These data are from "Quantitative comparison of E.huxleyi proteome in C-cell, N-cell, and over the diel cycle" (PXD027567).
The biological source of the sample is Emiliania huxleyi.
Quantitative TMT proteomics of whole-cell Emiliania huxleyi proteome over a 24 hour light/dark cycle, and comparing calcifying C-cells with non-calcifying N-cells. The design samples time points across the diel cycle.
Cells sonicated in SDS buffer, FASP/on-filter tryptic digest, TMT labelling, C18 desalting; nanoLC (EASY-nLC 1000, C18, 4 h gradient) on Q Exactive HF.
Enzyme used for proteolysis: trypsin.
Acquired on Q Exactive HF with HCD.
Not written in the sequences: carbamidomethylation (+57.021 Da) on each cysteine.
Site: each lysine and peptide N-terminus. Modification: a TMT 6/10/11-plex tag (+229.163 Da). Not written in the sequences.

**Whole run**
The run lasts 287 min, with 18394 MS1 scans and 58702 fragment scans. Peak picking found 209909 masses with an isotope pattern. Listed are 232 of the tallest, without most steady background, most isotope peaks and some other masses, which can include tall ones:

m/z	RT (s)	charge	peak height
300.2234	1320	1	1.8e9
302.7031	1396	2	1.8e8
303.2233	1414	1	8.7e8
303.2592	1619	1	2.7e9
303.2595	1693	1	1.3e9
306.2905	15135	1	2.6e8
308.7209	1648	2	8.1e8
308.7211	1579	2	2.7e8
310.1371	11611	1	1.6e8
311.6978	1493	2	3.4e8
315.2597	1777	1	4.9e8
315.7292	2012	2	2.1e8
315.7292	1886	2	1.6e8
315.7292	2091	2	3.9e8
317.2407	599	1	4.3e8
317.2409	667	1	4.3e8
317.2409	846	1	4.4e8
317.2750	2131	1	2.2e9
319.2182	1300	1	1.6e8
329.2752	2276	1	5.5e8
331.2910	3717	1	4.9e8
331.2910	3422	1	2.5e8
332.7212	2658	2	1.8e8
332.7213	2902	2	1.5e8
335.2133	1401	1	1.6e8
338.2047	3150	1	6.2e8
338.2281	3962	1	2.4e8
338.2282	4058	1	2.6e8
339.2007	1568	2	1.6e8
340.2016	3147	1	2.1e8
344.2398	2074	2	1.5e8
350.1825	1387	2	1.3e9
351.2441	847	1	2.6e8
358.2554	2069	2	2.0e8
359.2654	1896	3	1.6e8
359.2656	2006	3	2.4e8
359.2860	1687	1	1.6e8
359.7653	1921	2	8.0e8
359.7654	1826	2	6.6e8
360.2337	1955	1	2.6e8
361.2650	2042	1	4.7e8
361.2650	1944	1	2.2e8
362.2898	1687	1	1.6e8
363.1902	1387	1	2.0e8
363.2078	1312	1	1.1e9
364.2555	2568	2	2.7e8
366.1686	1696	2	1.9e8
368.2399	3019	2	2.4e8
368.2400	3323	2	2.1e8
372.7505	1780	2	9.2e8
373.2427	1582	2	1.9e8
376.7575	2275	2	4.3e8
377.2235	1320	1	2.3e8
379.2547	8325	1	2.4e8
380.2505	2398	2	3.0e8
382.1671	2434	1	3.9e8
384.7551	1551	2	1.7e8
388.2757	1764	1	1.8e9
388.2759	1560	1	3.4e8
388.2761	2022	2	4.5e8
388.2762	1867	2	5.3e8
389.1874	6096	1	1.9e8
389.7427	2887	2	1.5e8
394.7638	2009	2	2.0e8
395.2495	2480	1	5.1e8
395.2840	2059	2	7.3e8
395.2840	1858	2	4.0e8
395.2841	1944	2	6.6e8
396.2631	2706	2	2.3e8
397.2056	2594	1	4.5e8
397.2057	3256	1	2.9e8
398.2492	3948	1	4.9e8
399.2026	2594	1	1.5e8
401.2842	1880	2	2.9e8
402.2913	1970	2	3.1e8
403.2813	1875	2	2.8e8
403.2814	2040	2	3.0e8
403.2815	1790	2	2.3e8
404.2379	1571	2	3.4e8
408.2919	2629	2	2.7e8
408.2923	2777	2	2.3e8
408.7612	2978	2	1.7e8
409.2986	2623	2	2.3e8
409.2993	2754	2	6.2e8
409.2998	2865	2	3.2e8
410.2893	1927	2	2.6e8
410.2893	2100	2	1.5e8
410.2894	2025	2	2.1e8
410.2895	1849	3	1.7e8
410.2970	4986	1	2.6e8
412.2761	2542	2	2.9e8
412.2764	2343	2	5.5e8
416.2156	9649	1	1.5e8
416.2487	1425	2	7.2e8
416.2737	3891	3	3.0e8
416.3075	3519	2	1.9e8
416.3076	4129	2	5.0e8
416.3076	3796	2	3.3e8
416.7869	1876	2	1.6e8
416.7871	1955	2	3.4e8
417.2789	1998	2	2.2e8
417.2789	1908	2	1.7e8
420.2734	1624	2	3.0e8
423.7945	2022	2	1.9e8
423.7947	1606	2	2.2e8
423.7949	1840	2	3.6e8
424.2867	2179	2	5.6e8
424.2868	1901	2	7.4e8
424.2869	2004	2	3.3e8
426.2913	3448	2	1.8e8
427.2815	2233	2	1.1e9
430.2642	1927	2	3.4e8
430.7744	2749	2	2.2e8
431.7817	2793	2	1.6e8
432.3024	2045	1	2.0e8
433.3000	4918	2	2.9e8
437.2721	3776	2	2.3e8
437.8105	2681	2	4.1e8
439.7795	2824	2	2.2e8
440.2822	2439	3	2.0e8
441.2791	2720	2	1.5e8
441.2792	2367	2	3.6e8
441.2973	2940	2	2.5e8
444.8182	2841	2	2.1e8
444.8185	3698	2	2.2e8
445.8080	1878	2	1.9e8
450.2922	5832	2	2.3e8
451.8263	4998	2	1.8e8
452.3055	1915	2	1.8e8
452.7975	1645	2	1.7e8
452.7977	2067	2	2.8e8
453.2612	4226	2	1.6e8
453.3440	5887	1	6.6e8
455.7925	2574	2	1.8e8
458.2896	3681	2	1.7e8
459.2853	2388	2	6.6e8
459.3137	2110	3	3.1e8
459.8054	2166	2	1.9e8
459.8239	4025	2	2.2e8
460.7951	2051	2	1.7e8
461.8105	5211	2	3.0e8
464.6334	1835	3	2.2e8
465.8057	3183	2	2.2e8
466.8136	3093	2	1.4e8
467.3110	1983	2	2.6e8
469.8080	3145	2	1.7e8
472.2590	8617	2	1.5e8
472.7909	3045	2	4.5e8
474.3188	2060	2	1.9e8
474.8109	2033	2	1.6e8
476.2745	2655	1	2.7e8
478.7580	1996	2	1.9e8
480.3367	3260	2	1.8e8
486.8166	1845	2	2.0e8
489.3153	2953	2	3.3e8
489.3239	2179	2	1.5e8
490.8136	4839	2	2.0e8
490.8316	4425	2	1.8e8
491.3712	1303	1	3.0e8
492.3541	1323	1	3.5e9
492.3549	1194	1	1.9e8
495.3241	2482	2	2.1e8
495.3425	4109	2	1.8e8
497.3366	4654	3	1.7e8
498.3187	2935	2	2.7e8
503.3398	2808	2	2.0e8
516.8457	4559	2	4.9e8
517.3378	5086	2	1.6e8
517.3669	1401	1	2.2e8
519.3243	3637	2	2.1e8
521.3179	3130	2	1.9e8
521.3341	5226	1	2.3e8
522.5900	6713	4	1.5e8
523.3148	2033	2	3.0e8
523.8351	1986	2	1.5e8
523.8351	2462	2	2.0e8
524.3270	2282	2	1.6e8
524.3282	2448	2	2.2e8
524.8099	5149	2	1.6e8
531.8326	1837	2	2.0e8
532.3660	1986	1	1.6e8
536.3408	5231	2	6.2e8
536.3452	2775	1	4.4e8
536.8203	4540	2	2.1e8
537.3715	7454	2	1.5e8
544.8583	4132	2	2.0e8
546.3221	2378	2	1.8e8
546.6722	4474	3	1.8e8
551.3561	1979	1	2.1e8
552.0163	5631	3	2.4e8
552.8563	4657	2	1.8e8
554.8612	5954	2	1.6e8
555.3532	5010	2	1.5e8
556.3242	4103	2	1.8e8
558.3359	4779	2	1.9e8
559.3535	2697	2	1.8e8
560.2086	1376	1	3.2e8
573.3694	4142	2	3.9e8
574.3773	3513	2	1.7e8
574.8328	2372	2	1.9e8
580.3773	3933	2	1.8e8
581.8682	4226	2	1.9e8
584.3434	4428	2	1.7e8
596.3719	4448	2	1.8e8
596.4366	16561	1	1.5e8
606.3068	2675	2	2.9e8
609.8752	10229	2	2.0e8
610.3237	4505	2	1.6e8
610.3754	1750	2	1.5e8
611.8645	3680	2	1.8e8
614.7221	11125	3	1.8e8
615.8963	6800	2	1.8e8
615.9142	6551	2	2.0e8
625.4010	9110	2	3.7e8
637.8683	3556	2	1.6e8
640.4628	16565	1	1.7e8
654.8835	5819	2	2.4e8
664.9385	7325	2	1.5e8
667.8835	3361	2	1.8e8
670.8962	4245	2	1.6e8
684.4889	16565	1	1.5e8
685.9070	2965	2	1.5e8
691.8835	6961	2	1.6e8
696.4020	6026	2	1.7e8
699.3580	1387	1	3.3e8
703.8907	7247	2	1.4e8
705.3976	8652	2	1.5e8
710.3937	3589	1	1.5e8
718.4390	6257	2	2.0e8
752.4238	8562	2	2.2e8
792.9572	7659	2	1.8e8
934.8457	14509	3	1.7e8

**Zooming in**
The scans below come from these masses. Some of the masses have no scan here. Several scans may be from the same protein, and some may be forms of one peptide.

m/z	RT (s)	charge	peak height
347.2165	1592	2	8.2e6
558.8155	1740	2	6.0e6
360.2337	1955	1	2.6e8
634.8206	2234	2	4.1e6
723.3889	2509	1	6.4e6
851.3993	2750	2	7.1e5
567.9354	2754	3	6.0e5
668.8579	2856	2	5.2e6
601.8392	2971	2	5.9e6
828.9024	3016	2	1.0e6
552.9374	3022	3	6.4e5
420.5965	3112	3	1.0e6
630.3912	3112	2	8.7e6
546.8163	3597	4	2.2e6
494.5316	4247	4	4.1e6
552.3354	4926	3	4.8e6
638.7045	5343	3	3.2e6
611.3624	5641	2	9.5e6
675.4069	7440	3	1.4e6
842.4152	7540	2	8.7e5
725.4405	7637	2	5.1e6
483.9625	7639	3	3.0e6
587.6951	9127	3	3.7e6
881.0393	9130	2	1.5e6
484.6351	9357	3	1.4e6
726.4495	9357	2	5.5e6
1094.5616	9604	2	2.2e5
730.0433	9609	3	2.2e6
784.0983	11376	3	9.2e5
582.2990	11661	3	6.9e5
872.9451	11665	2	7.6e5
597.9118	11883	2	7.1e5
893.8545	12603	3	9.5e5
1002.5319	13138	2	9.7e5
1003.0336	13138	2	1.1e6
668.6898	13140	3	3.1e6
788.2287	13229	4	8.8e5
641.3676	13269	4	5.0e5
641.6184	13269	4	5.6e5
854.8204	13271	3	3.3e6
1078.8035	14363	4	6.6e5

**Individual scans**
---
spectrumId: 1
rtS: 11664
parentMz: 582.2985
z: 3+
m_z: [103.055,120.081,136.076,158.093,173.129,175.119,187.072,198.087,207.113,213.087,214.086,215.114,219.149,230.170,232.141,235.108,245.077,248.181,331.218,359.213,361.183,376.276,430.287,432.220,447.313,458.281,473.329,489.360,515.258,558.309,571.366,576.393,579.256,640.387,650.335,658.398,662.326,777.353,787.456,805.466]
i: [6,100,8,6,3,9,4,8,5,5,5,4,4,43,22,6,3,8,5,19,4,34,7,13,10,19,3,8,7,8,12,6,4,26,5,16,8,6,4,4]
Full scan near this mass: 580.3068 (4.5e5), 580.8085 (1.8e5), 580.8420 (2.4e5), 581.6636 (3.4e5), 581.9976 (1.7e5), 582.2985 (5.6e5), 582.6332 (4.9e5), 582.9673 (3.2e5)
Rank 1: EVLSFVDFM[+15.9949]AEGR
Match confidence: very strong, 99%
Protein: AMP-dependent synthetase/ligase domain-containing protein (EMIHUDRAFT_465241, R1CU21)
Identified fragments:
120.081	imm. F
158.093	y1-NH3
175.119	y1
187.072	internal EG
207.113	internal SF-CO
215.114	y2-NH3
230.170	tag ion
232.141	y2
235.108	internal SF
331.218	a1
359.213	b1
361.183	y3
430.287	a2
432.220	y4
458.281	b2
515.258	y5-CH4SO
571.366	b3
579.256	y5
640.387	b4-H2O
658.398	b4
662.326	y6-CH4SO
777.353	y7-CH4SO
787.456	b5-H2O
805.466	b5

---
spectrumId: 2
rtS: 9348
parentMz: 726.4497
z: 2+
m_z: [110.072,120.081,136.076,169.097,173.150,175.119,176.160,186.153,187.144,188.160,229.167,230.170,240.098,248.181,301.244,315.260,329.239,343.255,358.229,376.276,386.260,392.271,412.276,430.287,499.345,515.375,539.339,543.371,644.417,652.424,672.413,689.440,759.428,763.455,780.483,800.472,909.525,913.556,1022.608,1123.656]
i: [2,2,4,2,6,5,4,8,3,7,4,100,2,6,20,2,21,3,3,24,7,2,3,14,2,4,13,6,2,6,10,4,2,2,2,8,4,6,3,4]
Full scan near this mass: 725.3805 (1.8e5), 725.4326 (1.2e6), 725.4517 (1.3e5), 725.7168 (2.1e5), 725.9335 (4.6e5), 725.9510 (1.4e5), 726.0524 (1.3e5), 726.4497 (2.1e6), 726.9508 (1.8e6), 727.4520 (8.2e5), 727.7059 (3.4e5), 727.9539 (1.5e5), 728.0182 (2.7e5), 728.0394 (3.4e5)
Rank 1: VTLEQLYK
Match confidence: very strong, 99%
Protein: J domain-containing protein (EMIHUDRAFT_198360, R1DEA1)
Identified fragments:
136.076	imm. Y
230.170	tag ion
301.244	a1
329.239	b1
376.276	y1
412.276	b2-H2O
430.287	b2
515.375	a3
539.339	y2
543.371	b3
644.417	a4
652.424	y3
672.413	b4
763.455	y4-NH3
780.483	y4
800.472	b5
909.525	y5
913.556	b6
1022.608	y6
1123.656	y7

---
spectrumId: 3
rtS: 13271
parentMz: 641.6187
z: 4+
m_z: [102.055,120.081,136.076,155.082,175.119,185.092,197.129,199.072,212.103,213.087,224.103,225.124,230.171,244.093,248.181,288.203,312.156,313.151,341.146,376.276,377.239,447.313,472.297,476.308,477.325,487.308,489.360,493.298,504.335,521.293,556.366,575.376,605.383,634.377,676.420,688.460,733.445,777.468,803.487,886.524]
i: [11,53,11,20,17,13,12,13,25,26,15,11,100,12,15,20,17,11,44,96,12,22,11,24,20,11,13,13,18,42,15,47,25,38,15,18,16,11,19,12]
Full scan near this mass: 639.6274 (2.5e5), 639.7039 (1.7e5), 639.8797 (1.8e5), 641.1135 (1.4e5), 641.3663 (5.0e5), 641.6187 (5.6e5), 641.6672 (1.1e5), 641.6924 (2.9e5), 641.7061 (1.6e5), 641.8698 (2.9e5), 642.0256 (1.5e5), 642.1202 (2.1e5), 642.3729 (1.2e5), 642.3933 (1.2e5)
Rank 1: FVVLDTELSVPGGELTATQK via the M+1 peak
Match confidence: very strong, 99%
Protein: AMP-dependent synthetase/ligase domain-containing protein (EMIHUDRAFT_465241, R1CU21)
Identified fragments:
102.055	imm. E
120.081	imm. F
212.103	internal PGG
230.171	tag ion
244.093	internal GGE
341.146	internal PGGE
376.276	y1
377.239	b1
476.308	b2
487.308	y2-NH3
504.335	y2
575.376	b3
605.383	y3
676.420	y4
688.460	b4
777.468	y5
803.487	b5
886.524	b6-H2O

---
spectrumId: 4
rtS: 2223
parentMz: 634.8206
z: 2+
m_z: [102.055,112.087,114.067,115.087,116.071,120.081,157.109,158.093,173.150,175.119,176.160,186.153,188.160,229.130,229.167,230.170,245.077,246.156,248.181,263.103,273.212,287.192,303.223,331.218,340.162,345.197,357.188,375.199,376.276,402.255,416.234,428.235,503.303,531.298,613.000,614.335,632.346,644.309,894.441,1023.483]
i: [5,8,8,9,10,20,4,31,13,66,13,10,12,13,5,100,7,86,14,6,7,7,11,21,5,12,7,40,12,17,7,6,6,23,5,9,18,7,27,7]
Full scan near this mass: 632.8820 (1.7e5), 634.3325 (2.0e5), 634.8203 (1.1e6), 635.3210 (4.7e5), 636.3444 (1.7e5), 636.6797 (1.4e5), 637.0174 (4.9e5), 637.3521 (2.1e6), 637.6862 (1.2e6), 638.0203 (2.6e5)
Rank 1: TAETFDEAR
Match confidence: very strong, 99%
Protein: AMP-dependent synthetase/ligase domain-containing protein (EMIHUDRAFT_465241, R1CU21)
Identified fragments:
102.055	imm. E
112.087	imm. R-NH3
120.081	imm. F
157.109	y1-H2O
158.093	y1-NH3
175.119	y1
229.130	y2-NH3
230.170	tag ion
245.077	internal DE
246.156	y2
263.103	internal FD
303.223	a1
331.218	b1
357.188	y3-H2O
375.199	y3
402.255	b2
503.303	a3
531.298	b3
614.335	b4-H2O
632.346	b4
894.441	b6
1023.483	b7

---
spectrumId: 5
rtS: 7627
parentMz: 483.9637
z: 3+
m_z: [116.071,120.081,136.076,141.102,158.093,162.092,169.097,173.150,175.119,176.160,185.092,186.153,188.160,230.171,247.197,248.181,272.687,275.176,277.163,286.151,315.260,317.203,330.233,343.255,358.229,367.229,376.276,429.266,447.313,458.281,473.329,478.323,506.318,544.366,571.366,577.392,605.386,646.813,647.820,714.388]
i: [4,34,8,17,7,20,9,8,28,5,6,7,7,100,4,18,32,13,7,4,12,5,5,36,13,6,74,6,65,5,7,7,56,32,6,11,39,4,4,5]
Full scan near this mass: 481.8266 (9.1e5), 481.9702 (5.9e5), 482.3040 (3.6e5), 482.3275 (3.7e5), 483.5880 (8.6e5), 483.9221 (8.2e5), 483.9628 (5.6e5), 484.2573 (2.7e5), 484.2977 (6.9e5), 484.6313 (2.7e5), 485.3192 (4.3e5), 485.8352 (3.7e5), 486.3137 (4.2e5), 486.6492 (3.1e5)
Rank 1: LYVVSDPAK
Match confidence: very strong, 99%
Protein: J domain-containing protein (EMIHUDRAFT_198360, R1DEA1)
Identified fragments:
136.076	imm. Y
141.102	internal PA-CO
169.097	internal PA
230.171	tag ion
272.687	y3++
315.260	a1
343.255	b1
376.276	y1
447.313	y2
478.323	a2
506.318	b2
544.366	y3
577.392	a3
605.386	b3

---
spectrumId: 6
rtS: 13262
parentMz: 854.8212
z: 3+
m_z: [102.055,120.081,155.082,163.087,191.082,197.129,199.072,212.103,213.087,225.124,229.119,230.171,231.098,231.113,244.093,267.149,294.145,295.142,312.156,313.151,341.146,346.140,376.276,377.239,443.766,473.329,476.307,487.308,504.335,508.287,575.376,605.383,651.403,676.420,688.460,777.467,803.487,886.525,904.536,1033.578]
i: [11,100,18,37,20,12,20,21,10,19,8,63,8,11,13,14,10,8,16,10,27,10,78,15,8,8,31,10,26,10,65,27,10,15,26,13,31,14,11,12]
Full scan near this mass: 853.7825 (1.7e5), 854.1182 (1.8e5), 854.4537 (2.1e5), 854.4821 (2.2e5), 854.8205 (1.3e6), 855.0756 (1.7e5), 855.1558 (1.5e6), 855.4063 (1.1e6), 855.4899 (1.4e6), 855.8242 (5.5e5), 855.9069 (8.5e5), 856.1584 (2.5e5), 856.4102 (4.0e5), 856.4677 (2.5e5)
Rank 1: FVVLDTELSVPGGELTATQK
Match confidence: very strong, 99%
Protein: AMP-dependent synthetase/ligase domain-containing protein (EMIHUDRAFT_465241, R1CU21)
Identified fragments:
102.055	imm. E
120.081	imm. F
155.082	internal PG
197.129	internal VP
212.103	internal PGG
213.087	internal TE-H2O
229.119	internal LD
230.171	tag ion
231.098	internal TE
244.093	internal GGE
341.146	internal PGGE
376.276	y1
377.239	b1
476.307	b2
487.308	y2-NH3
504.335	y2
575.376	b3
605.383	y3
676.420	y4
688.460	b4
777.467	y5
803.487	b5
886.525	b6-H2O
904.536	b6
1033.578	b7

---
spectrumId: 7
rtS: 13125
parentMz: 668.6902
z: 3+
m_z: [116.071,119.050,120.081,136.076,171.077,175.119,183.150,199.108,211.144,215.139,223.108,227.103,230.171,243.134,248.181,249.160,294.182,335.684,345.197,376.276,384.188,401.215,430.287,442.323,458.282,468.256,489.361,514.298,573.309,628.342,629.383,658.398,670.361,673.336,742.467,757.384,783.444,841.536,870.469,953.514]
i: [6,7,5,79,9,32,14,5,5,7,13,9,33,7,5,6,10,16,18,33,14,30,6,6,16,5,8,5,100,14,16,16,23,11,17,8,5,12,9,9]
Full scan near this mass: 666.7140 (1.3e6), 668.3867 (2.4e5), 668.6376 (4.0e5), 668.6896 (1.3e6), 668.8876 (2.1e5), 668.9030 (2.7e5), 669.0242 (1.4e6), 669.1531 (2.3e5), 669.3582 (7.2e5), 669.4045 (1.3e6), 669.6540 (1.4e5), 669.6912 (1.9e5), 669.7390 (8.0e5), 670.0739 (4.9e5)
Rank 1: DIDPLTSYLENLPER
Match confidence: very strong, 99%
Protein: J domain-containing protein (EMIHUDRAFT_198360, R1DEA1)
Identified fragments:
136.076	imm. Y
175.119	y1
183.150	internal PL-CO
199.108	internal PE-CO
211.144	internal PL
215.139	internal LT
227.103	internal PE
230.171	tag ion
243.134	internal LE
345.197	b1
384.188	y3-NH3
401.215	y3
430.287	a2
458.282	b2
514.298	y4
573.309	b3
628.342	y5
670.361	b4
757.384	y6
783.444	b5
870.469	y7
953.514	b7-H2O

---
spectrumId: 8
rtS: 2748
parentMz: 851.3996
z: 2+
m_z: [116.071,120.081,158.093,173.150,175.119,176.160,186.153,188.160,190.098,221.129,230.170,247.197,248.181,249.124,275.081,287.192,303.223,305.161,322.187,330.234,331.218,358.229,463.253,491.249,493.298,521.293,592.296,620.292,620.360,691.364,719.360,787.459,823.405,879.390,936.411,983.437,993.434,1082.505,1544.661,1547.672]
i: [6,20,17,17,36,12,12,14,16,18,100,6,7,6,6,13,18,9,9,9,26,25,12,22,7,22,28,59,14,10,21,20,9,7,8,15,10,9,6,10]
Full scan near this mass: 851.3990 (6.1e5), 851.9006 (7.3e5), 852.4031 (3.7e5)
Rank 1: TCEVCGGTGQTFR
Match confidence: very strong, 99%
Protein: J domain-containing protein (EMIHUDRAFT_198360, R1DEA1)
Identified fragments:
120.081	imm. F
158.093	y1-NH3
175.119	y1
221.129	internal TF-CO
230.170	tag ion
249.124	internal TF
275.081	internal CGG
303.223	a1
305.161	y2-NH3
322.187	y2
331.218	b1
463.253	a2
491.249	b2
592.296	a3
620.292	b3
691.364	a4
719.360	b4
823.405	y8
879.390	b5
936.411	b6
983.437	y9
993.434	b7
1082.505	y10

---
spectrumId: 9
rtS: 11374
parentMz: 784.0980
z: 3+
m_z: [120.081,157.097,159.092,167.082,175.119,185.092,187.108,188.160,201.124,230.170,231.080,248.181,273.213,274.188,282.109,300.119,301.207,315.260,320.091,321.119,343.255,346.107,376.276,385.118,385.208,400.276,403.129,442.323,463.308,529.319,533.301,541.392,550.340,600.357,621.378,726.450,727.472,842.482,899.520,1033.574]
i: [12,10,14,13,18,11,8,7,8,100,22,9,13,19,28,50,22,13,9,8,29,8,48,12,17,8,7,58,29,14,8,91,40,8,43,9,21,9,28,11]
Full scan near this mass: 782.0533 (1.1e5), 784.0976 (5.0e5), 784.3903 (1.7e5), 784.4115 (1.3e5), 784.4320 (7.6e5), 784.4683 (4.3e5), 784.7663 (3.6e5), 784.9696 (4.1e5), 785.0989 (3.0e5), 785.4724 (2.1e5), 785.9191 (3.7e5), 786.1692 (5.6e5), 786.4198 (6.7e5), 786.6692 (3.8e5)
Rank 1: IVVWGDM[+15.9949]TAVPSDIASSK
Match confidence: very strong, 99%
Protein: AMP-dependent synthetase/ligase domain-containing protein (EMIHUDRAFT_465241, R1CU21)
Identified fragments:
157.097	internal PS-CO
159.092	imm. W
167.082	internal PS-H2O
185.092	internal PS
230.170	tag ion
282.109	internal PSD-H2O
300.119	internal PSD
315.260	a1
320.091	internal GDM[+15.9949]
343.255	b1
376.276	y1
442.323	b2
463.308	y2
541.392	b3
550.340	y3
621.378	y4
727.472	b4
899.520	b6
1033.574	y8

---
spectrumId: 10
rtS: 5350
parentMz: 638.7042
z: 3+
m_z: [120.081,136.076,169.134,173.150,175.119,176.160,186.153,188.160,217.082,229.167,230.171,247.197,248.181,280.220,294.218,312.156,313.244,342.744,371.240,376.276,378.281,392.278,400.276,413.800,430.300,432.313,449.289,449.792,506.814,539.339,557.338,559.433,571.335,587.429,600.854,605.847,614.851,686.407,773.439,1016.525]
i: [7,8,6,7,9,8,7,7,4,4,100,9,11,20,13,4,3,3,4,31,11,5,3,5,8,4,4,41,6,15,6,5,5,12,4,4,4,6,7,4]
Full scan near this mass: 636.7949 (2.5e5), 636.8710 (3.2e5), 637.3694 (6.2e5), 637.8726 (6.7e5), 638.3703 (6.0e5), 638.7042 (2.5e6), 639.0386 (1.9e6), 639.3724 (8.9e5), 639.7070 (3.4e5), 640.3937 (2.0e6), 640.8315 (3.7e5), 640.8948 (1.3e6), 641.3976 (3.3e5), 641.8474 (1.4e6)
Rank 1: KPVDNESFYK
Match confidence: very strong, 99%
Protein: J domain-containing protein (EMIHUDRAFT_198360, R1DEA1)
Identified fragments:
120.081	imm. F
136.076	imm. Y
217.082	internal ES
230.171	tag ion
294.218	b1++
312.156	internal PVD
342.744	b2++
376.276	y1
392.278	b3++
449.792	b4++
506.814	b5++
539.339	y2
559.433	a1
571.335	b6++
587.429	b1
605.847	b7-H2O++
614.851	b7++
686.407	y3
773.439	y4
1016.525	y6

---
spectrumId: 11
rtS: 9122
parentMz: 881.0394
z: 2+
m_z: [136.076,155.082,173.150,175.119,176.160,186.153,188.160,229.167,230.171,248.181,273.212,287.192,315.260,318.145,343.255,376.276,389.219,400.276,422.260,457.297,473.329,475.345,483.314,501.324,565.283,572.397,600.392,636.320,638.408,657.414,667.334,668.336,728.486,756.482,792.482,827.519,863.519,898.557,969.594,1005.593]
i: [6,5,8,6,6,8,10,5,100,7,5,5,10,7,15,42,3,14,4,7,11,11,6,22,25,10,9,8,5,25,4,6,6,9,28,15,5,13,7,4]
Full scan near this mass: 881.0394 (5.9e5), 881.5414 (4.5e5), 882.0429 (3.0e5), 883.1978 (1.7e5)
Rank 1: LGTVGVAAAPGYVK
Match confidence: very strong, 99%
Protein: AMP-dependent synthetase/ligase domain-containing protein (EMIHUDRAFT_465241, R1CU21)
Identified fragments:
136.076	imm. Y
155.082	internal PG
230.171	tag ion
315.260	a1
318.145	internal PGY
343.255	b1
376.276	y1
400.276	b2
473.329	a3
475.345	y2
483.314	b3-H2O
501.324	b3
572.397	a4
600.392	b4
638.408	y3
657.414	b5
728.486	a6
756.482	b6
792.482	y5
827.519	b7
863.519	y6
898.557	b8
969.594	b9
1005.593	y8

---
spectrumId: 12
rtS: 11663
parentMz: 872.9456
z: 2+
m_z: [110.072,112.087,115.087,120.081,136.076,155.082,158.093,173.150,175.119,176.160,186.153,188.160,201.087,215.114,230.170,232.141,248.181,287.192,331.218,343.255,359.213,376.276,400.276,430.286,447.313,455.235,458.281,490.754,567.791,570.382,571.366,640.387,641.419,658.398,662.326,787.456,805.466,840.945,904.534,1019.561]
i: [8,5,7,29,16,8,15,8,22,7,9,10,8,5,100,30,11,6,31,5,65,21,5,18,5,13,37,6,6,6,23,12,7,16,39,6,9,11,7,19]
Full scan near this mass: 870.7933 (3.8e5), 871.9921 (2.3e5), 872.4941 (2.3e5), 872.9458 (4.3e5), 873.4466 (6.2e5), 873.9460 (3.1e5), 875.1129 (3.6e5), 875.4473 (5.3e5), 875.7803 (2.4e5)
The same neutral mass as scan 1, at another charge and at about the same time. The peaks in common include that scan's b1, b2, b3, b4, b5, y1 and y2.
Rank 1: EVLSFVDFM[+15.9949]AEGR
Match confidence: very strong, 99%
Protein: AMP-dependent synthetase/ligase domain-containing protein (EMIHUDRAFT_465241, R1CU21)
Identified fragments:
112.087	imm. R-NH3
120.081	imm. F
158.093	y1-NH3
175.119	y1
201.087	internal AE
215.114	y2-NH3
230.170	tag ion
232.141	y2
331.218	a1
359.213	b1
430.286	a2
458.281	b2
571.366	b3
640.387	b4-H2O
658.398	b4
662.326	y6-CH4SO
787.456	b5-H2O
805.466	b5
840.945	precursor-CH4SO++
904.534	b6
1019.561	b7

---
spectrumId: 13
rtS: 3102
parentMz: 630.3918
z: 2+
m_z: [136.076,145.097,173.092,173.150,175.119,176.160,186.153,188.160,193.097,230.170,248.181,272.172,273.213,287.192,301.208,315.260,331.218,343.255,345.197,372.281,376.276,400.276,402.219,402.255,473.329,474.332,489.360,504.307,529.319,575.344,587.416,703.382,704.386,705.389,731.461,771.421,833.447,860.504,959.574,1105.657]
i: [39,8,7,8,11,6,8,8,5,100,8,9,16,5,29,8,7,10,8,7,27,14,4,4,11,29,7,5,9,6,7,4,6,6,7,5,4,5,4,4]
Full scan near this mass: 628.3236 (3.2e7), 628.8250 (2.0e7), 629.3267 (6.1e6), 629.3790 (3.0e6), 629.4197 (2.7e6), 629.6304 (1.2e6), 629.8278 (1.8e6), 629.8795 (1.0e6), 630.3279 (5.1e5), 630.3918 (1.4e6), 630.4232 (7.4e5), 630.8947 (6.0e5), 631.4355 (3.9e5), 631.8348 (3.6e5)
Rank 1: AVEGGQLK
Match confidence: very strong, 99%
Protein: J domain-containing protein (EMIHUDRAFT_198360, R1DEA1)
Identified fragments:
230.170	tag ion
273.213	a1
301.208	b1
372.281	a2
376.276	y1
400.276	b2
489.360	y2
529.319	b3
731.461	y5
771.421	b6
860.504	y6
959.574	y7

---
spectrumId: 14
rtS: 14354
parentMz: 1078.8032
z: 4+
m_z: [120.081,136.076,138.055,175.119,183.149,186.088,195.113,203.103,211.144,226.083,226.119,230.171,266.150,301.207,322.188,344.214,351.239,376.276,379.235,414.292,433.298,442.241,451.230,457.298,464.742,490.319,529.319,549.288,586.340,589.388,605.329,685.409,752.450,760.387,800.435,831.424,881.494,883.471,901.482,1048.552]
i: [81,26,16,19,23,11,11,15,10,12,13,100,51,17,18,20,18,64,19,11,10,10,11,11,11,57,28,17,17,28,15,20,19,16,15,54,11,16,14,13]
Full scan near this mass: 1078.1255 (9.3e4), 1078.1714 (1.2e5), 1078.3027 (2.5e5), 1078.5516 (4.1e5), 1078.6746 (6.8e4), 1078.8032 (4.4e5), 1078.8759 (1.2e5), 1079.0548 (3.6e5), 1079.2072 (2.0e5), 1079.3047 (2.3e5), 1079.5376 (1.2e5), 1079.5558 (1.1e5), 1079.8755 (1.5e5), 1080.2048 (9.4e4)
Rank 1: unassigned

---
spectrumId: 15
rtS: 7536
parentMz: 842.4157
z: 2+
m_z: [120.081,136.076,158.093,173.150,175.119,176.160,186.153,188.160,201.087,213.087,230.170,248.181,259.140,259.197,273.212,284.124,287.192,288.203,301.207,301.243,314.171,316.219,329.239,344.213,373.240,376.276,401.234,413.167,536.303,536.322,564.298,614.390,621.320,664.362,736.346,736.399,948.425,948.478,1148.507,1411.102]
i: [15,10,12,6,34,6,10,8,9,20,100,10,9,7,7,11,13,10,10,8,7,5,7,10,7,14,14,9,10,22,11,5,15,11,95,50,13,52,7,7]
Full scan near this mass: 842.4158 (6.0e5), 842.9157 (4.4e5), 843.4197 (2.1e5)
Rank 1: GGGYGDPDAELFTR
Match confidence: very strong, 99%
Protein: Uncharacterized protein (EMIHUDRAFT_415505, R1DWY0)
Identified fragments:
120.081	imm. F
136.076	imm. Y
158.093	y1-NH3
175.119	y1
201.087	internal AE
213.087	internal DP
230.170	tag ion
259.140	y2-NH3
259.197	a1
284.124	internal PDA
287.192	b1
314.171	internal AEL
316.219	a2
344.213	b2
373.240	a3
401.234	b3
413.167	internal PDAE
536.303	a4
536.322	y4
564.298	b4
621.320	b5
736.346	b6
736.399	y6
948.425	b8
948.478	y8
1148.507	b10

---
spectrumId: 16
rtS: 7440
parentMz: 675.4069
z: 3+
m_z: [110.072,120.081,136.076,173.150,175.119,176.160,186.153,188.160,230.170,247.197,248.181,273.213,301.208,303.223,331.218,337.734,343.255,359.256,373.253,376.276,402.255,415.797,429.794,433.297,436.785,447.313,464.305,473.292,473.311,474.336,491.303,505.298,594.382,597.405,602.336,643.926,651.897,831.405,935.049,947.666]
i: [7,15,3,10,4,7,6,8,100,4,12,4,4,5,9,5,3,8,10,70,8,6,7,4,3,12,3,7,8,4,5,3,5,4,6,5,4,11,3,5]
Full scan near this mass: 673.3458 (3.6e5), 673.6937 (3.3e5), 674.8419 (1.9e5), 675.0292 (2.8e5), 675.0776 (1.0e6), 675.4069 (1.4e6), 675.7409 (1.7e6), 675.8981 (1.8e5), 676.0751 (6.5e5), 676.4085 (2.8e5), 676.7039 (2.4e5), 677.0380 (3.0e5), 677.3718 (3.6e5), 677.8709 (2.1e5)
Rank 1: TAAENDFVTLKK
Match confidence: very strong, 99%
Protein: Keratin, type II cytoskeletal 2 epidermal (KRT2, P35908, Homo sapiens) (or a close relative), a common contaminant
Identified fragments:
120.081	imm. F
230.170	tag ion
303.223	a1
331.218	b1
376.276	y1
402.255	b2
473.292	b3
474.336	y4++
597.405	y6++
602.336	b4
831.405	b6
947.666	y4

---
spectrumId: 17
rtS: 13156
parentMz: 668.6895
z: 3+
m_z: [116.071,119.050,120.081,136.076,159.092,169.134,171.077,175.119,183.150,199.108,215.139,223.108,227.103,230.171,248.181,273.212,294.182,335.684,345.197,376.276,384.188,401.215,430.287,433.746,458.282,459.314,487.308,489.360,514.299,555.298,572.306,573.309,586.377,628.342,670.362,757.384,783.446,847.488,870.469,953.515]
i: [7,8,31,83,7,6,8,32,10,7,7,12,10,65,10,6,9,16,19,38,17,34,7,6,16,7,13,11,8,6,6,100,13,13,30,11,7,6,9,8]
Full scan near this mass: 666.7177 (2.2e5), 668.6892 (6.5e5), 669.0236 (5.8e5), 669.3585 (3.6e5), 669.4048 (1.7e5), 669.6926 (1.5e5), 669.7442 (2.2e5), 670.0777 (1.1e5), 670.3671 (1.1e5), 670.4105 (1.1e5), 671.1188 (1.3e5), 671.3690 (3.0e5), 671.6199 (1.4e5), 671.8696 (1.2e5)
The same precursor as scan 7. The peaks in common include that scan's b4, b5, y1, y3, y4, y5, y6 and y7.
Rank 1: DIDPLTSYLENLPER
Match confidence: very strong, 99%
Protein: J domain-containing protein (EMIHUDRAFT_198360, R1DEA1)
Identified fragments:
136.076	imm. Y
175.119	y1
199.108	internal PE-CO
215.139	internal LT
227.103	internal PE
230.171	tag ion
345.197	b1
384.188	y3-NH3
401.215	y3
430.287	a2
458.282	b2
514.299	y4
555.298	b3-H2O
573.309	b3
628.342	y5
670.362	b4
757.384	y6
783.446	b5
870.469	y7
953.515	b7-H2O

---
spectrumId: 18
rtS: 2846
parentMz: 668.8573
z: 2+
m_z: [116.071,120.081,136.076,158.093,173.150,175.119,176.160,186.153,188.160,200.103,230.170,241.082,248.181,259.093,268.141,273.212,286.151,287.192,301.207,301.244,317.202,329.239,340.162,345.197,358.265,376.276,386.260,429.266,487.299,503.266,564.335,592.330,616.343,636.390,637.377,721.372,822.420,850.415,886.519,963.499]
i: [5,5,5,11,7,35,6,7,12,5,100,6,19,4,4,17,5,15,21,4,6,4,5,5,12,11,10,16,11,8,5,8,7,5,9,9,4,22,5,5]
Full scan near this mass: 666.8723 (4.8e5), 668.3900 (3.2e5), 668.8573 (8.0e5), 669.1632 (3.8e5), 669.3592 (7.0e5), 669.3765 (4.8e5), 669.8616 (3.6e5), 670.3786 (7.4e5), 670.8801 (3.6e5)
Rank 1: AQYEEIAQR
Match confidence: very strong, 99%
Protein: Keratin, type II cytoskeletal 2 epidermal (KRT2, P35908, Homo sapiens) (or a close relative), a common contaminant
Identified fragments:
136.076	imm. Y
158.093	y1-NH3
175.119	y1
230.170	tag ion
273.212	a1
286.151	y2-NH3
301.207	b1
429.266	b2
487.299	y4
564.335	a3
592.330	b3
616.343	y5
721.372	b4
822.420	a5
850.415	b5
963.499	b6

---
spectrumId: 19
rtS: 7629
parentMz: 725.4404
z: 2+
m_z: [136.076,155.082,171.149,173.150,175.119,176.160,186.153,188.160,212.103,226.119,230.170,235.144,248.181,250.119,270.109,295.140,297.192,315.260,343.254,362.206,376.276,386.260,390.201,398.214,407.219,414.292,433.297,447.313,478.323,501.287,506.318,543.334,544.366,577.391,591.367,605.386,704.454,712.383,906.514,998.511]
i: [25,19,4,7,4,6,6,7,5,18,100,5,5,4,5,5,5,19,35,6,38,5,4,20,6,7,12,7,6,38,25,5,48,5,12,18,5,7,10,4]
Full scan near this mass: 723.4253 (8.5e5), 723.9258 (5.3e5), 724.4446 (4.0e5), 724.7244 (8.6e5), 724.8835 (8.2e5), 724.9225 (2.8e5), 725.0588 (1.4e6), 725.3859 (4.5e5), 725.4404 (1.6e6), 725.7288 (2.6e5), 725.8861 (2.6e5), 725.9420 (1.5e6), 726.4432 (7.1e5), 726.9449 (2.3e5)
Same neutral mass as scan 5, at another charge and at about the same time. Shared peaks include scan 5's b1, b2, b3, y1, y2 and y3.
Rank 1: LYVVSDPAK
Match confidence: very strong, 99%
Protein: J domain-containing protein (EMIHUDRAFT_198360, R1DEA1)
Identified fragments:
136.076	imm. Y
230.170	tag ion
315.260	a1
343.254	b1
362.206	internal YVV
376.276	y1
447.313	y2
478.323	a2
506.318	b2
544.366	y3
577.391	a3
605.386	b3
704.454	b4
906.514	b6

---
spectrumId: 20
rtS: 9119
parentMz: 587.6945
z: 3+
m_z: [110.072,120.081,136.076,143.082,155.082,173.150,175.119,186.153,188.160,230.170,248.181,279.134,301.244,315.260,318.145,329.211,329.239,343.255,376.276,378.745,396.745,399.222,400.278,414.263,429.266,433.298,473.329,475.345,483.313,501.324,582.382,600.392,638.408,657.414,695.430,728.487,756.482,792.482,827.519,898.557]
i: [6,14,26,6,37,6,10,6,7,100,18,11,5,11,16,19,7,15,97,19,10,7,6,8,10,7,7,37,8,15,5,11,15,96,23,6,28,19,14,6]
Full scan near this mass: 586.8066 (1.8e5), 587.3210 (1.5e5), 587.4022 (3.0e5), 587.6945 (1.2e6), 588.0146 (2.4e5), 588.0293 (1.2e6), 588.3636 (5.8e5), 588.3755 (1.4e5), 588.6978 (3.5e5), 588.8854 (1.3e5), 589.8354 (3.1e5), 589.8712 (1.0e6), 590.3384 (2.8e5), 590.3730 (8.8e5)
The same neutral mass as scan 11, in a different charge state and at about the same time. Shared peaks include that scan's b5, b6, b7, b8, y1, y2, y3 and y5.
Rank 1: LGTVGVAAAPGYVK
Match confidence: very strong, 99%
Protein: AMP-dependent synthetase/ligase domain-containing protein (EMIHUDRAFT_465241, R1CU21)
Identified fragments:
136.076	imm. Y
143.082	internal AA
155.082	internal PG
230.170	tag ion
315.260	a1
318.145	internal PGY
343.255	b1
376.276	y1
396.745	y5++
400.278	b2
473.329	a3
475.345	y2
483.313	b3-H2O
501.324	b3
582.382	b4-H2O
600.392	b4
638.408	y3
657.414	b5
695.430	y4
728.487	a6
756.482	b6
792.482	y5
827.519	b7
898.557	b8

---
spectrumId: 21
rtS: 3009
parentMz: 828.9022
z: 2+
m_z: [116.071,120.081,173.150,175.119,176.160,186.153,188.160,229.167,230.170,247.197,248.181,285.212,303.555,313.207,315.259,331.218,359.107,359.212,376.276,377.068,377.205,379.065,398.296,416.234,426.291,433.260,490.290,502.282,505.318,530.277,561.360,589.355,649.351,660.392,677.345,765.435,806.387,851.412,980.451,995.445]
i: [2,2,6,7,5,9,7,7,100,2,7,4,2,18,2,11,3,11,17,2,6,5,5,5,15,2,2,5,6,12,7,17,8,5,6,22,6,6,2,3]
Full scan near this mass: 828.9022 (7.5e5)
Rank 1: EGNFEGCEEK
Match confidence: very strong, 99%
Protein: Uncharacterized protein (EMIHUDRAFT_439615, R1DYQ5)
Identified fragments:
120.081	imm. F
230.170	tag ion
331.218	a1
359.212	b1
376.276	y1
416.234	b2
502.282	a3
505.318	y2
530.277	b3
649.351	a4
677.345	b4
806.387	b5
851.412	y5
980.451	y6

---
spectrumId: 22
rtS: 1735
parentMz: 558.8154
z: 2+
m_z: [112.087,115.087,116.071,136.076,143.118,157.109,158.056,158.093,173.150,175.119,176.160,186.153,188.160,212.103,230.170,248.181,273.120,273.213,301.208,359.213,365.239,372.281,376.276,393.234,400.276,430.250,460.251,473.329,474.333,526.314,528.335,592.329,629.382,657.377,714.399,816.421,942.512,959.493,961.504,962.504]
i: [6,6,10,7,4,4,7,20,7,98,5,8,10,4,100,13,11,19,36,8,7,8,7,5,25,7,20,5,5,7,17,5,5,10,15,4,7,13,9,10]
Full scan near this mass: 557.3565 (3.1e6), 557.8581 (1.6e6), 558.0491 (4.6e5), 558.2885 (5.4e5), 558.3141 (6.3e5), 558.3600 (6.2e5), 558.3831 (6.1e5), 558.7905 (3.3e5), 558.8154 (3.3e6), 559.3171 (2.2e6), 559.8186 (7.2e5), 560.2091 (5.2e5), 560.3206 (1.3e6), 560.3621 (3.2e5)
Rank 1: AVQEGIDR
Match confidence: moderate, 80%
Protein: AMP-dependent synthetase/ligase domain-containing protein (EMIHUDRAFT_465241, R1CU21), if the peptide is right
Identified fragments:
112.087	imm. R-NH3
157.109	y1-H2O
158.093	y1-NH3
175.119	y1
230.170	tag ion
273.120	y2-NH3
273.213	a1
301.208	b1
372.281	a2
400.276	b2
460.251	y4
528.335	b3
629.382	a4
657.377	b4
714.399	b5
816.421	y7
942.512	b7

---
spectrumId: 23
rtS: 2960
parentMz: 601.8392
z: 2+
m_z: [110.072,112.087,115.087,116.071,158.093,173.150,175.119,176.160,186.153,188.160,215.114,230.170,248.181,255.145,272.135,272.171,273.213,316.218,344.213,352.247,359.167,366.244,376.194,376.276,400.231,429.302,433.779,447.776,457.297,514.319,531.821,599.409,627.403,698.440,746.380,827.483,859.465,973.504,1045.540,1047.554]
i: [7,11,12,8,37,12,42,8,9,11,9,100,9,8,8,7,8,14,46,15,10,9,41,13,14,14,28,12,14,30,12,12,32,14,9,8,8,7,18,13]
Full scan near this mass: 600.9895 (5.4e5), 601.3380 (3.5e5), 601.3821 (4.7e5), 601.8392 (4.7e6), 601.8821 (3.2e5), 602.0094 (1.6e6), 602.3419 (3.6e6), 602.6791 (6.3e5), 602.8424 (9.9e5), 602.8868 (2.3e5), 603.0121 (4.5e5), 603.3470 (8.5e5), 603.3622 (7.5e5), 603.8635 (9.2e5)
Rank 1: NLGLAESGGR
Match confidence: very strong, 99%
Protein: AMP-dependent synthetase/ligase domain-containing protein (EMIHUDRAFT_465241, R1CU21)
Identified fragments:
112.087	imm. R-NH3
158.093	y1-NH3
175.119	y1
215.114	y2-NH3
230.170	tag ion
272.135	y3-NH3
316.218	a1
344.213	b1
359.167	y4-NH3
376.194	y4
429.302	a2
457.297	b2
514.319	b3
599.409	a4
627.403	b4
698.440	b5
746.380	y8
827.483	b6
859.465	y9

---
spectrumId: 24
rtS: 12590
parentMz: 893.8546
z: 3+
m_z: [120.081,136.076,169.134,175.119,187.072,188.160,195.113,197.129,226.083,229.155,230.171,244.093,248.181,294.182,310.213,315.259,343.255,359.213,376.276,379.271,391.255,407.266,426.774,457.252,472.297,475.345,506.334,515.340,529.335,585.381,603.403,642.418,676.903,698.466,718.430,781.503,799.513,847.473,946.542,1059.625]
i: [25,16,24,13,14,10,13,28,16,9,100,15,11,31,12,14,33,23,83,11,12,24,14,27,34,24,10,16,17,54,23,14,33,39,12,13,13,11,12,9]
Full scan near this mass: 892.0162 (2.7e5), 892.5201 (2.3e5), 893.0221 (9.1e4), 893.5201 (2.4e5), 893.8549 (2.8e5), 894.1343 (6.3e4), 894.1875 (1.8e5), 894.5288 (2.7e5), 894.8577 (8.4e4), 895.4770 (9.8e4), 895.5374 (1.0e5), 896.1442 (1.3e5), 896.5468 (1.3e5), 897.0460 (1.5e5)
Rank 1: ELIITAGGENVPPVLVEDQVK via the M+1 peak
Match confidence: very strong, 99%
Protein: AMP-dependent synthetase/ligase domain-containing protein (EMIHUDRAFT_465241, R1CU21)
Identified fragments:
169.134	internal VP-CO
187.072	internal GE
195.113	internal PP
197.129	internal VP
226.083	internal EN-H2O
230.171	tag ion
244.093	internal EN
294.182	internal VPP
310.213	internal PVL
359.213	b1
376.276	y1
407.266	internal PPVL
472.297	b2
475.345	y2
506.334	internal PPVLV
585.381	b3
603.403	y3
676.903	y10++
698.466	b4
718.430	y4
781.503	b5-H2O
799.513	b5
847.473	y5
946.542	y6
1059.625	y7

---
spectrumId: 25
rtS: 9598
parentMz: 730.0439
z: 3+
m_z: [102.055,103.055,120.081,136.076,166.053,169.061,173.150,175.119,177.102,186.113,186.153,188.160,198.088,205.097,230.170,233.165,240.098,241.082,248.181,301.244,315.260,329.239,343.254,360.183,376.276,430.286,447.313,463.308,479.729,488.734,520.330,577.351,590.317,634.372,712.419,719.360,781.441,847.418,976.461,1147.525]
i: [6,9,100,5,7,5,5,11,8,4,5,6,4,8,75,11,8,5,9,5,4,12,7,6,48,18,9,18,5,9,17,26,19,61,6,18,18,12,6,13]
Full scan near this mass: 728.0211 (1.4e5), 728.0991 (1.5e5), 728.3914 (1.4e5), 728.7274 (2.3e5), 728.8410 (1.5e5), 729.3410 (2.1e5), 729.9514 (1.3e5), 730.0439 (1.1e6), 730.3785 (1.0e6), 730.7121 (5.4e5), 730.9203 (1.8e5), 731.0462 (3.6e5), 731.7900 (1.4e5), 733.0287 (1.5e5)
Rank 1: VTCEQEGGGFLFGGGSK
Match confidence: very strong, 99%
Protein: Uncharacterized protein (EMIHUDRAFT_439615, R1DYQ5)
Identified fragments:
102.055	imm. E
120.081	imm. F
177.102	internal GF-CO
205.097	internal GF
230.170	tag ion
301.244	a1
329.239	b1
376.276	y1
430.286	b2
463.308	y2
520.330	y3
577.351	y4
590.317	b3
634.372	y5
719.360	b4
781.441	y6
847.418	b5
976.461	b6
1147.525	b9

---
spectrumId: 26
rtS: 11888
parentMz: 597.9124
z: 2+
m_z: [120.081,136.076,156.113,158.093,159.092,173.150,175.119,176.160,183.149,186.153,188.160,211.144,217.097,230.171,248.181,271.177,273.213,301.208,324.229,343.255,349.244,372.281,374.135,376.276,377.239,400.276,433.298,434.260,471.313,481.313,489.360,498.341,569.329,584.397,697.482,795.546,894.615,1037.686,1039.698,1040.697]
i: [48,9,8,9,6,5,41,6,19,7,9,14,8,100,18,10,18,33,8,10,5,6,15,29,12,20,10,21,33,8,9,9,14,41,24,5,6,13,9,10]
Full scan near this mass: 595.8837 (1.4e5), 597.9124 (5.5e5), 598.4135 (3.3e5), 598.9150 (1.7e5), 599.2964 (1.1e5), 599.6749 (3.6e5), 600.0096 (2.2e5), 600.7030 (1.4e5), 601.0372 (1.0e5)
Rank 1: AVALLPILR
Match confidence: strong, 95%
Protein: Protein kinase domain-containing protein (EMIHUDRAFT_427260, R1E130)
Identified fragments:
158.093	y1-NH3
175.119	y1
230.171	tag ion
271.177	y2-NH3
273.213	a1
301.208	b1
324.229	internal LLP
372.281	a2
400.276	b2
471.313	b3
481.313	y4-NH3
498.341	y4
584.397	b4
697.482	b5
795.546	y7
894.615	y8

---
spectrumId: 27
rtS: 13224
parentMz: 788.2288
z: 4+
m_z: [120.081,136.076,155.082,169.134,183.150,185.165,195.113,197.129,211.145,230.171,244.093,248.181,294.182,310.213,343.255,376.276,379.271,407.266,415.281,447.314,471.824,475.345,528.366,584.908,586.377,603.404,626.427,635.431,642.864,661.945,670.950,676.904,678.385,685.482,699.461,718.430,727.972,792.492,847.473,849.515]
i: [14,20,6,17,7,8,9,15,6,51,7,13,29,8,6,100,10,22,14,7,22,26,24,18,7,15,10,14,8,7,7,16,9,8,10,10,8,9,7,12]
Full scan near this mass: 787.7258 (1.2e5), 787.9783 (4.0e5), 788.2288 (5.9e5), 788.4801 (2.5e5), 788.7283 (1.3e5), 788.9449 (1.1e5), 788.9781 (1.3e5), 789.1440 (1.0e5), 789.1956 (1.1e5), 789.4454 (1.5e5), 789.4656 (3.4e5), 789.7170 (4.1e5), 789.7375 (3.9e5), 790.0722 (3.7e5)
Rank 1: IKELIITAGGENVPPVLVEDQVK via the M+1 peak
Match confidence: very strong, 99%
Protein: AMP-dependent synthetase/ligase domain-containing protein (EMIHUDRAFT_465241, R1CU21)
Identified fragments:
169.134	internal VP-CO
195.113	internal PP
197.129	internal VP
230.171	tag ion
244.093	internal EN
294.182	internal VPP
310.213	internal PVL
343.255	b1
376.276	y1
407.266	internal PPVL
415.281	b3++
471.824	b4++
475.345	y2
528.366	b5++
584.908	b6++
586.377	y3-NH3
603.404	y3
626.427	b7-H2O++
635.431	b7++
661.945	b8-H2O++
670.950	b8++
676.904	y10++
699.461	b9++
718.430	y4
727.972	b10++
792.492	b11++
847.473	y5
849.515	b12++

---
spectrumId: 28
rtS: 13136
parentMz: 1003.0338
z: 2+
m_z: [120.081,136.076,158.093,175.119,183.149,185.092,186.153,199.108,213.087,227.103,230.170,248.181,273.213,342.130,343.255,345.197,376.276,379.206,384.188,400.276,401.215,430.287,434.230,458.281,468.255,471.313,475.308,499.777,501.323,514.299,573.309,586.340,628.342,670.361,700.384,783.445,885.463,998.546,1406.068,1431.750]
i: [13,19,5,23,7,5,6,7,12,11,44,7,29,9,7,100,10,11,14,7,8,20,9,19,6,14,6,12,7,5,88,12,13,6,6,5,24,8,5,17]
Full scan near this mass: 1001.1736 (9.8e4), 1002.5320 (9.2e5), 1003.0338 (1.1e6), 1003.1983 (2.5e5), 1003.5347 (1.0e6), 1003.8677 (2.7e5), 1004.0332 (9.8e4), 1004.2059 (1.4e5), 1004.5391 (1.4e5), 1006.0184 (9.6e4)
Rank 1: DIDPLTSYLENLPER via the M+1 peak
Match confidence: very strong, 99%
Protein: J domain-containing protein (EMIHUDRAFT_198360, R1DEA1)
Identified fragments:
136.076	imm. Y
158.093	y1-NH3
175.119	y1
185.092	internal DP-CO
199.108	internal PE-CO
213.087	internal DP
227.103	internal PE
230.170	tag ion
345.197	b1
384.188	y3-NH3
401.215	y3
430.287	a2
458.281	b2
514.299	y4
573.309	b3
628.342	y5
670.361	b4
783.445	b5
1431.750	y12

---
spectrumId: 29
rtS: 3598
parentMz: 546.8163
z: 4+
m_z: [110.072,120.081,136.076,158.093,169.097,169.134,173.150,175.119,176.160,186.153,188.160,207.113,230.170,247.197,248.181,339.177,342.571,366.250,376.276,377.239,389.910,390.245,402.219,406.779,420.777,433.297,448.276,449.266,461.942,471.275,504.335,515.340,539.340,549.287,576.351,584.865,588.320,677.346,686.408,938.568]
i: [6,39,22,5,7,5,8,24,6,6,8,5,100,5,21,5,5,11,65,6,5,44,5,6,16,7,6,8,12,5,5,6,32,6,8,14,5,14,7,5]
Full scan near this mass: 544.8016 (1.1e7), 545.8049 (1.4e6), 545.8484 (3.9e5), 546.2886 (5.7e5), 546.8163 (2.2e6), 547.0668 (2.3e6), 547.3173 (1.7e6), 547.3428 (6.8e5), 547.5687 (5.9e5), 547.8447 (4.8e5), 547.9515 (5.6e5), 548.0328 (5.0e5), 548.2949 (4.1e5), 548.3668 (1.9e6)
Against scan 10, this peptide measures about 270.15 Da heavier. Shared peaks include that scan's y1, y2 and y3. Moved by the same mass, divided by the ion's charge: scan 10's b4++ to 584.865 (b6++ here).
Rank 1: NRKPVDNESFYK
Match confidence: strong, 90%
Protein: J domain-containing protein (EMIHUDRAFT_198360, R1DEA1)
Identified fragments:
120.081	imm. F
136.076	imm. Y
230.170	tag ion
376.276	y1
390.245	b6+++
420.777	b3-NH3++
471.275	b8+++
539.340	y2
576.351	b6-NH3++
584.865	b6++
686.408	y3

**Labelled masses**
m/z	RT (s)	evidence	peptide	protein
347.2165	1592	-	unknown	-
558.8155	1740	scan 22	AVQEGIDR (uncertain)	AMP-dependent synthetase/ligase domain-containing protein (R1CU21), if the peptide is right
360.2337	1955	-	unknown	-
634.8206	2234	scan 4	TAETFDEAR	AMP-dependent synthetase/ligase domain-containing protein (R1CU21)
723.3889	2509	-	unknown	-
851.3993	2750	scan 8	TCEVCGGTGQTFR	J domain-containing protein (R1DEA1)
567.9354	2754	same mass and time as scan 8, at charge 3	TCEVCGGTGQTFR	J domain-containing protein (R1DEA1)
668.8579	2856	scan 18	AQYEEIAQR	KRT2 of Homo sapiens (or a close relative), a contaminant
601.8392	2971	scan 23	NLGLAESGGR	AMP-dependent synthetase/ligase domain-containing protein (R1CU21)
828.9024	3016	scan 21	EGNFEGCEEK	Uncharacterized protein (R1DYQ5)
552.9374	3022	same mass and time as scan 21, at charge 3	EGNFEGCEEK	Uncharacterized protein (R1DYQ5)
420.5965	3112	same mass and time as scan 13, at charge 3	AVEGGQLK	J domain-containing protein (R1DEA1)
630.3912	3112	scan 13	AVEGGQLK	J domain-containing protein (R1DEA1)
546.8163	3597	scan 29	NRKPVDNESFYK	J domain-containing protein (R1DEA1)
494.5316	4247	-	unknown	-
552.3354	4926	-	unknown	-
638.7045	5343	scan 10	KPVDNESFYK	J domain-containing protein (R1DEA1)
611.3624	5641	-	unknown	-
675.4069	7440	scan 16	TAAENDFVTLKK	KRT2 of Homo sapiens (or a close relative), a contaminant
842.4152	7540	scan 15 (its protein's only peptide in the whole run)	GGGYGDPDAELFTR	Uncharacterized protein (R1DWY0) (rests on one peptide)
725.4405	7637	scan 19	LYVVSDPAK	J domain-containing protein (R1DEA1)
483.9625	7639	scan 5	LYVVSDPAK	J domain-containing protein (R1DEA1)
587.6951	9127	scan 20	LGTVGVAAAPGYVK	AMP-dependent synthetase/ligase domain-containing protein (R1CU21)
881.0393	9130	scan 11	LGTVGVAAAPGYVK	AMP-dependent synthetase/ligase domain-containing protein (R1CU21)
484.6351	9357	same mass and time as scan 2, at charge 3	VTLEQLYK	J domain-containing protein (R1DEA1)
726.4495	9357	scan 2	VTLEQLYK	J domain-containing protein (R1DEA1)
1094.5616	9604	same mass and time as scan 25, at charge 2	VTCEQEGGGFLFGGGSK	Uncharacterized protein (R1DYQ5)
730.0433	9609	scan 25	VTCEQEGGGFLFGGGSK	Uncharacterized protein (R1DYQ5)
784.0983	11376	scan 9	IVVWGDM[+15.9949]TAVPSDIASSK	AMP-dependent synthetase/ligase domain-containing protein (R1CU21)
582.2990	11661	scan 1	EVLSFVDFM[+15.9949]AEGR	AMP-dependent synthetase/ligase domain-containing protein (R1CU21)
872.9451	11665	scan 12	EVLSFVDFM[+15.9949]AEGR	AMP-dependent synthetase/ligase domain-containing protein (R1CU21)
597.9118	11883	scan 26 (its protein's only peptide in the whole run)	AVALLPILR	Protein kinase domain-containing protein (R1E130) (rests on one peptide)
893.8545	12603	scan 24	ELIITAGGENVPPVLVEDQVK via the M+1 peak	AMP-dependent synthetase/ligase domain-containing protein (R1CU21)
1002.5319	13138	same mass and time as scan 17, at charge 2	DIDPLTSYLENLPER	J domain-containing protein (R1DEA1)
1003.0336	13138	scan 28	DIDPLTSYLENLPER via the M+1 peak	J domain-containing protein (R1DEA1)
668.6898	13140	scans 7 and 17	DIDPLTSYLENLPER	J domain-containing protein (R1DEA1)
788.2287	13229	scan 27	IKELIITAGGENVPPVLVEDQVK via the M+1 peak	AMP-dependent synthetase/ligase domain-containing protein (R1CU21)
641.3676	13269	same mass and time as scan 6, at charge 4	FVVLDTELSVPGGELTATQK	AMP-dependent synthetase/ligase domain-containing protein (R1CU21)
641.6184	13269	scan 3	FVVLDTELSVPGGELTATQK via the M+1 peak	AMP-dependent synthetase/ligase domain-containing protein (R1CU21)
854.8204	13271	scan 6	FVVLDTELSVPGGELTATQK	AMP-dependent synthetase/ligase domain-containing protein (R1CU21)
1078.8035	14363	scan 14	unknown	-

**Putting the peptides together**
- Scans 1, 3, 4, 6, 9, 11, 12, 20, 23, 24 and 27: 8 peptides of AMP-dependent synthetase/ligase domain-containing protein (EMIHUDRAFT_465241, R1CU21). These scans cover residues 192-222, 389-398, 521-534, 572-580, 608-630 and 724-743 of its 761 residues. Scan 22 may belong here too.
- Scans 2, 5, 7, 8, 10, 13, 17, 19, 28 and 29: 7 peptides of J domain-containing protein (EMIHUDRAFT_198360, R1DEA1). These scans cover residues 29-40, 111-118, 165-177, 241-248, 284-292 and 338-352 of its 373 residues.
- Scans 16 and 18: 2 peptides of Keratin, type II cytoskeletal 2 epidermal (KRT2, P35908, Homo sapiens), a common contaminant. These scans cover residues 276-287 and 354-362 of its 639 residues.
- Scans 21 and 25: 2 peptides of Uncharacterized protein (EMIHUDRAFT_439615, R1DYQ5). These scans cover residues 59-85 of its 161 residues.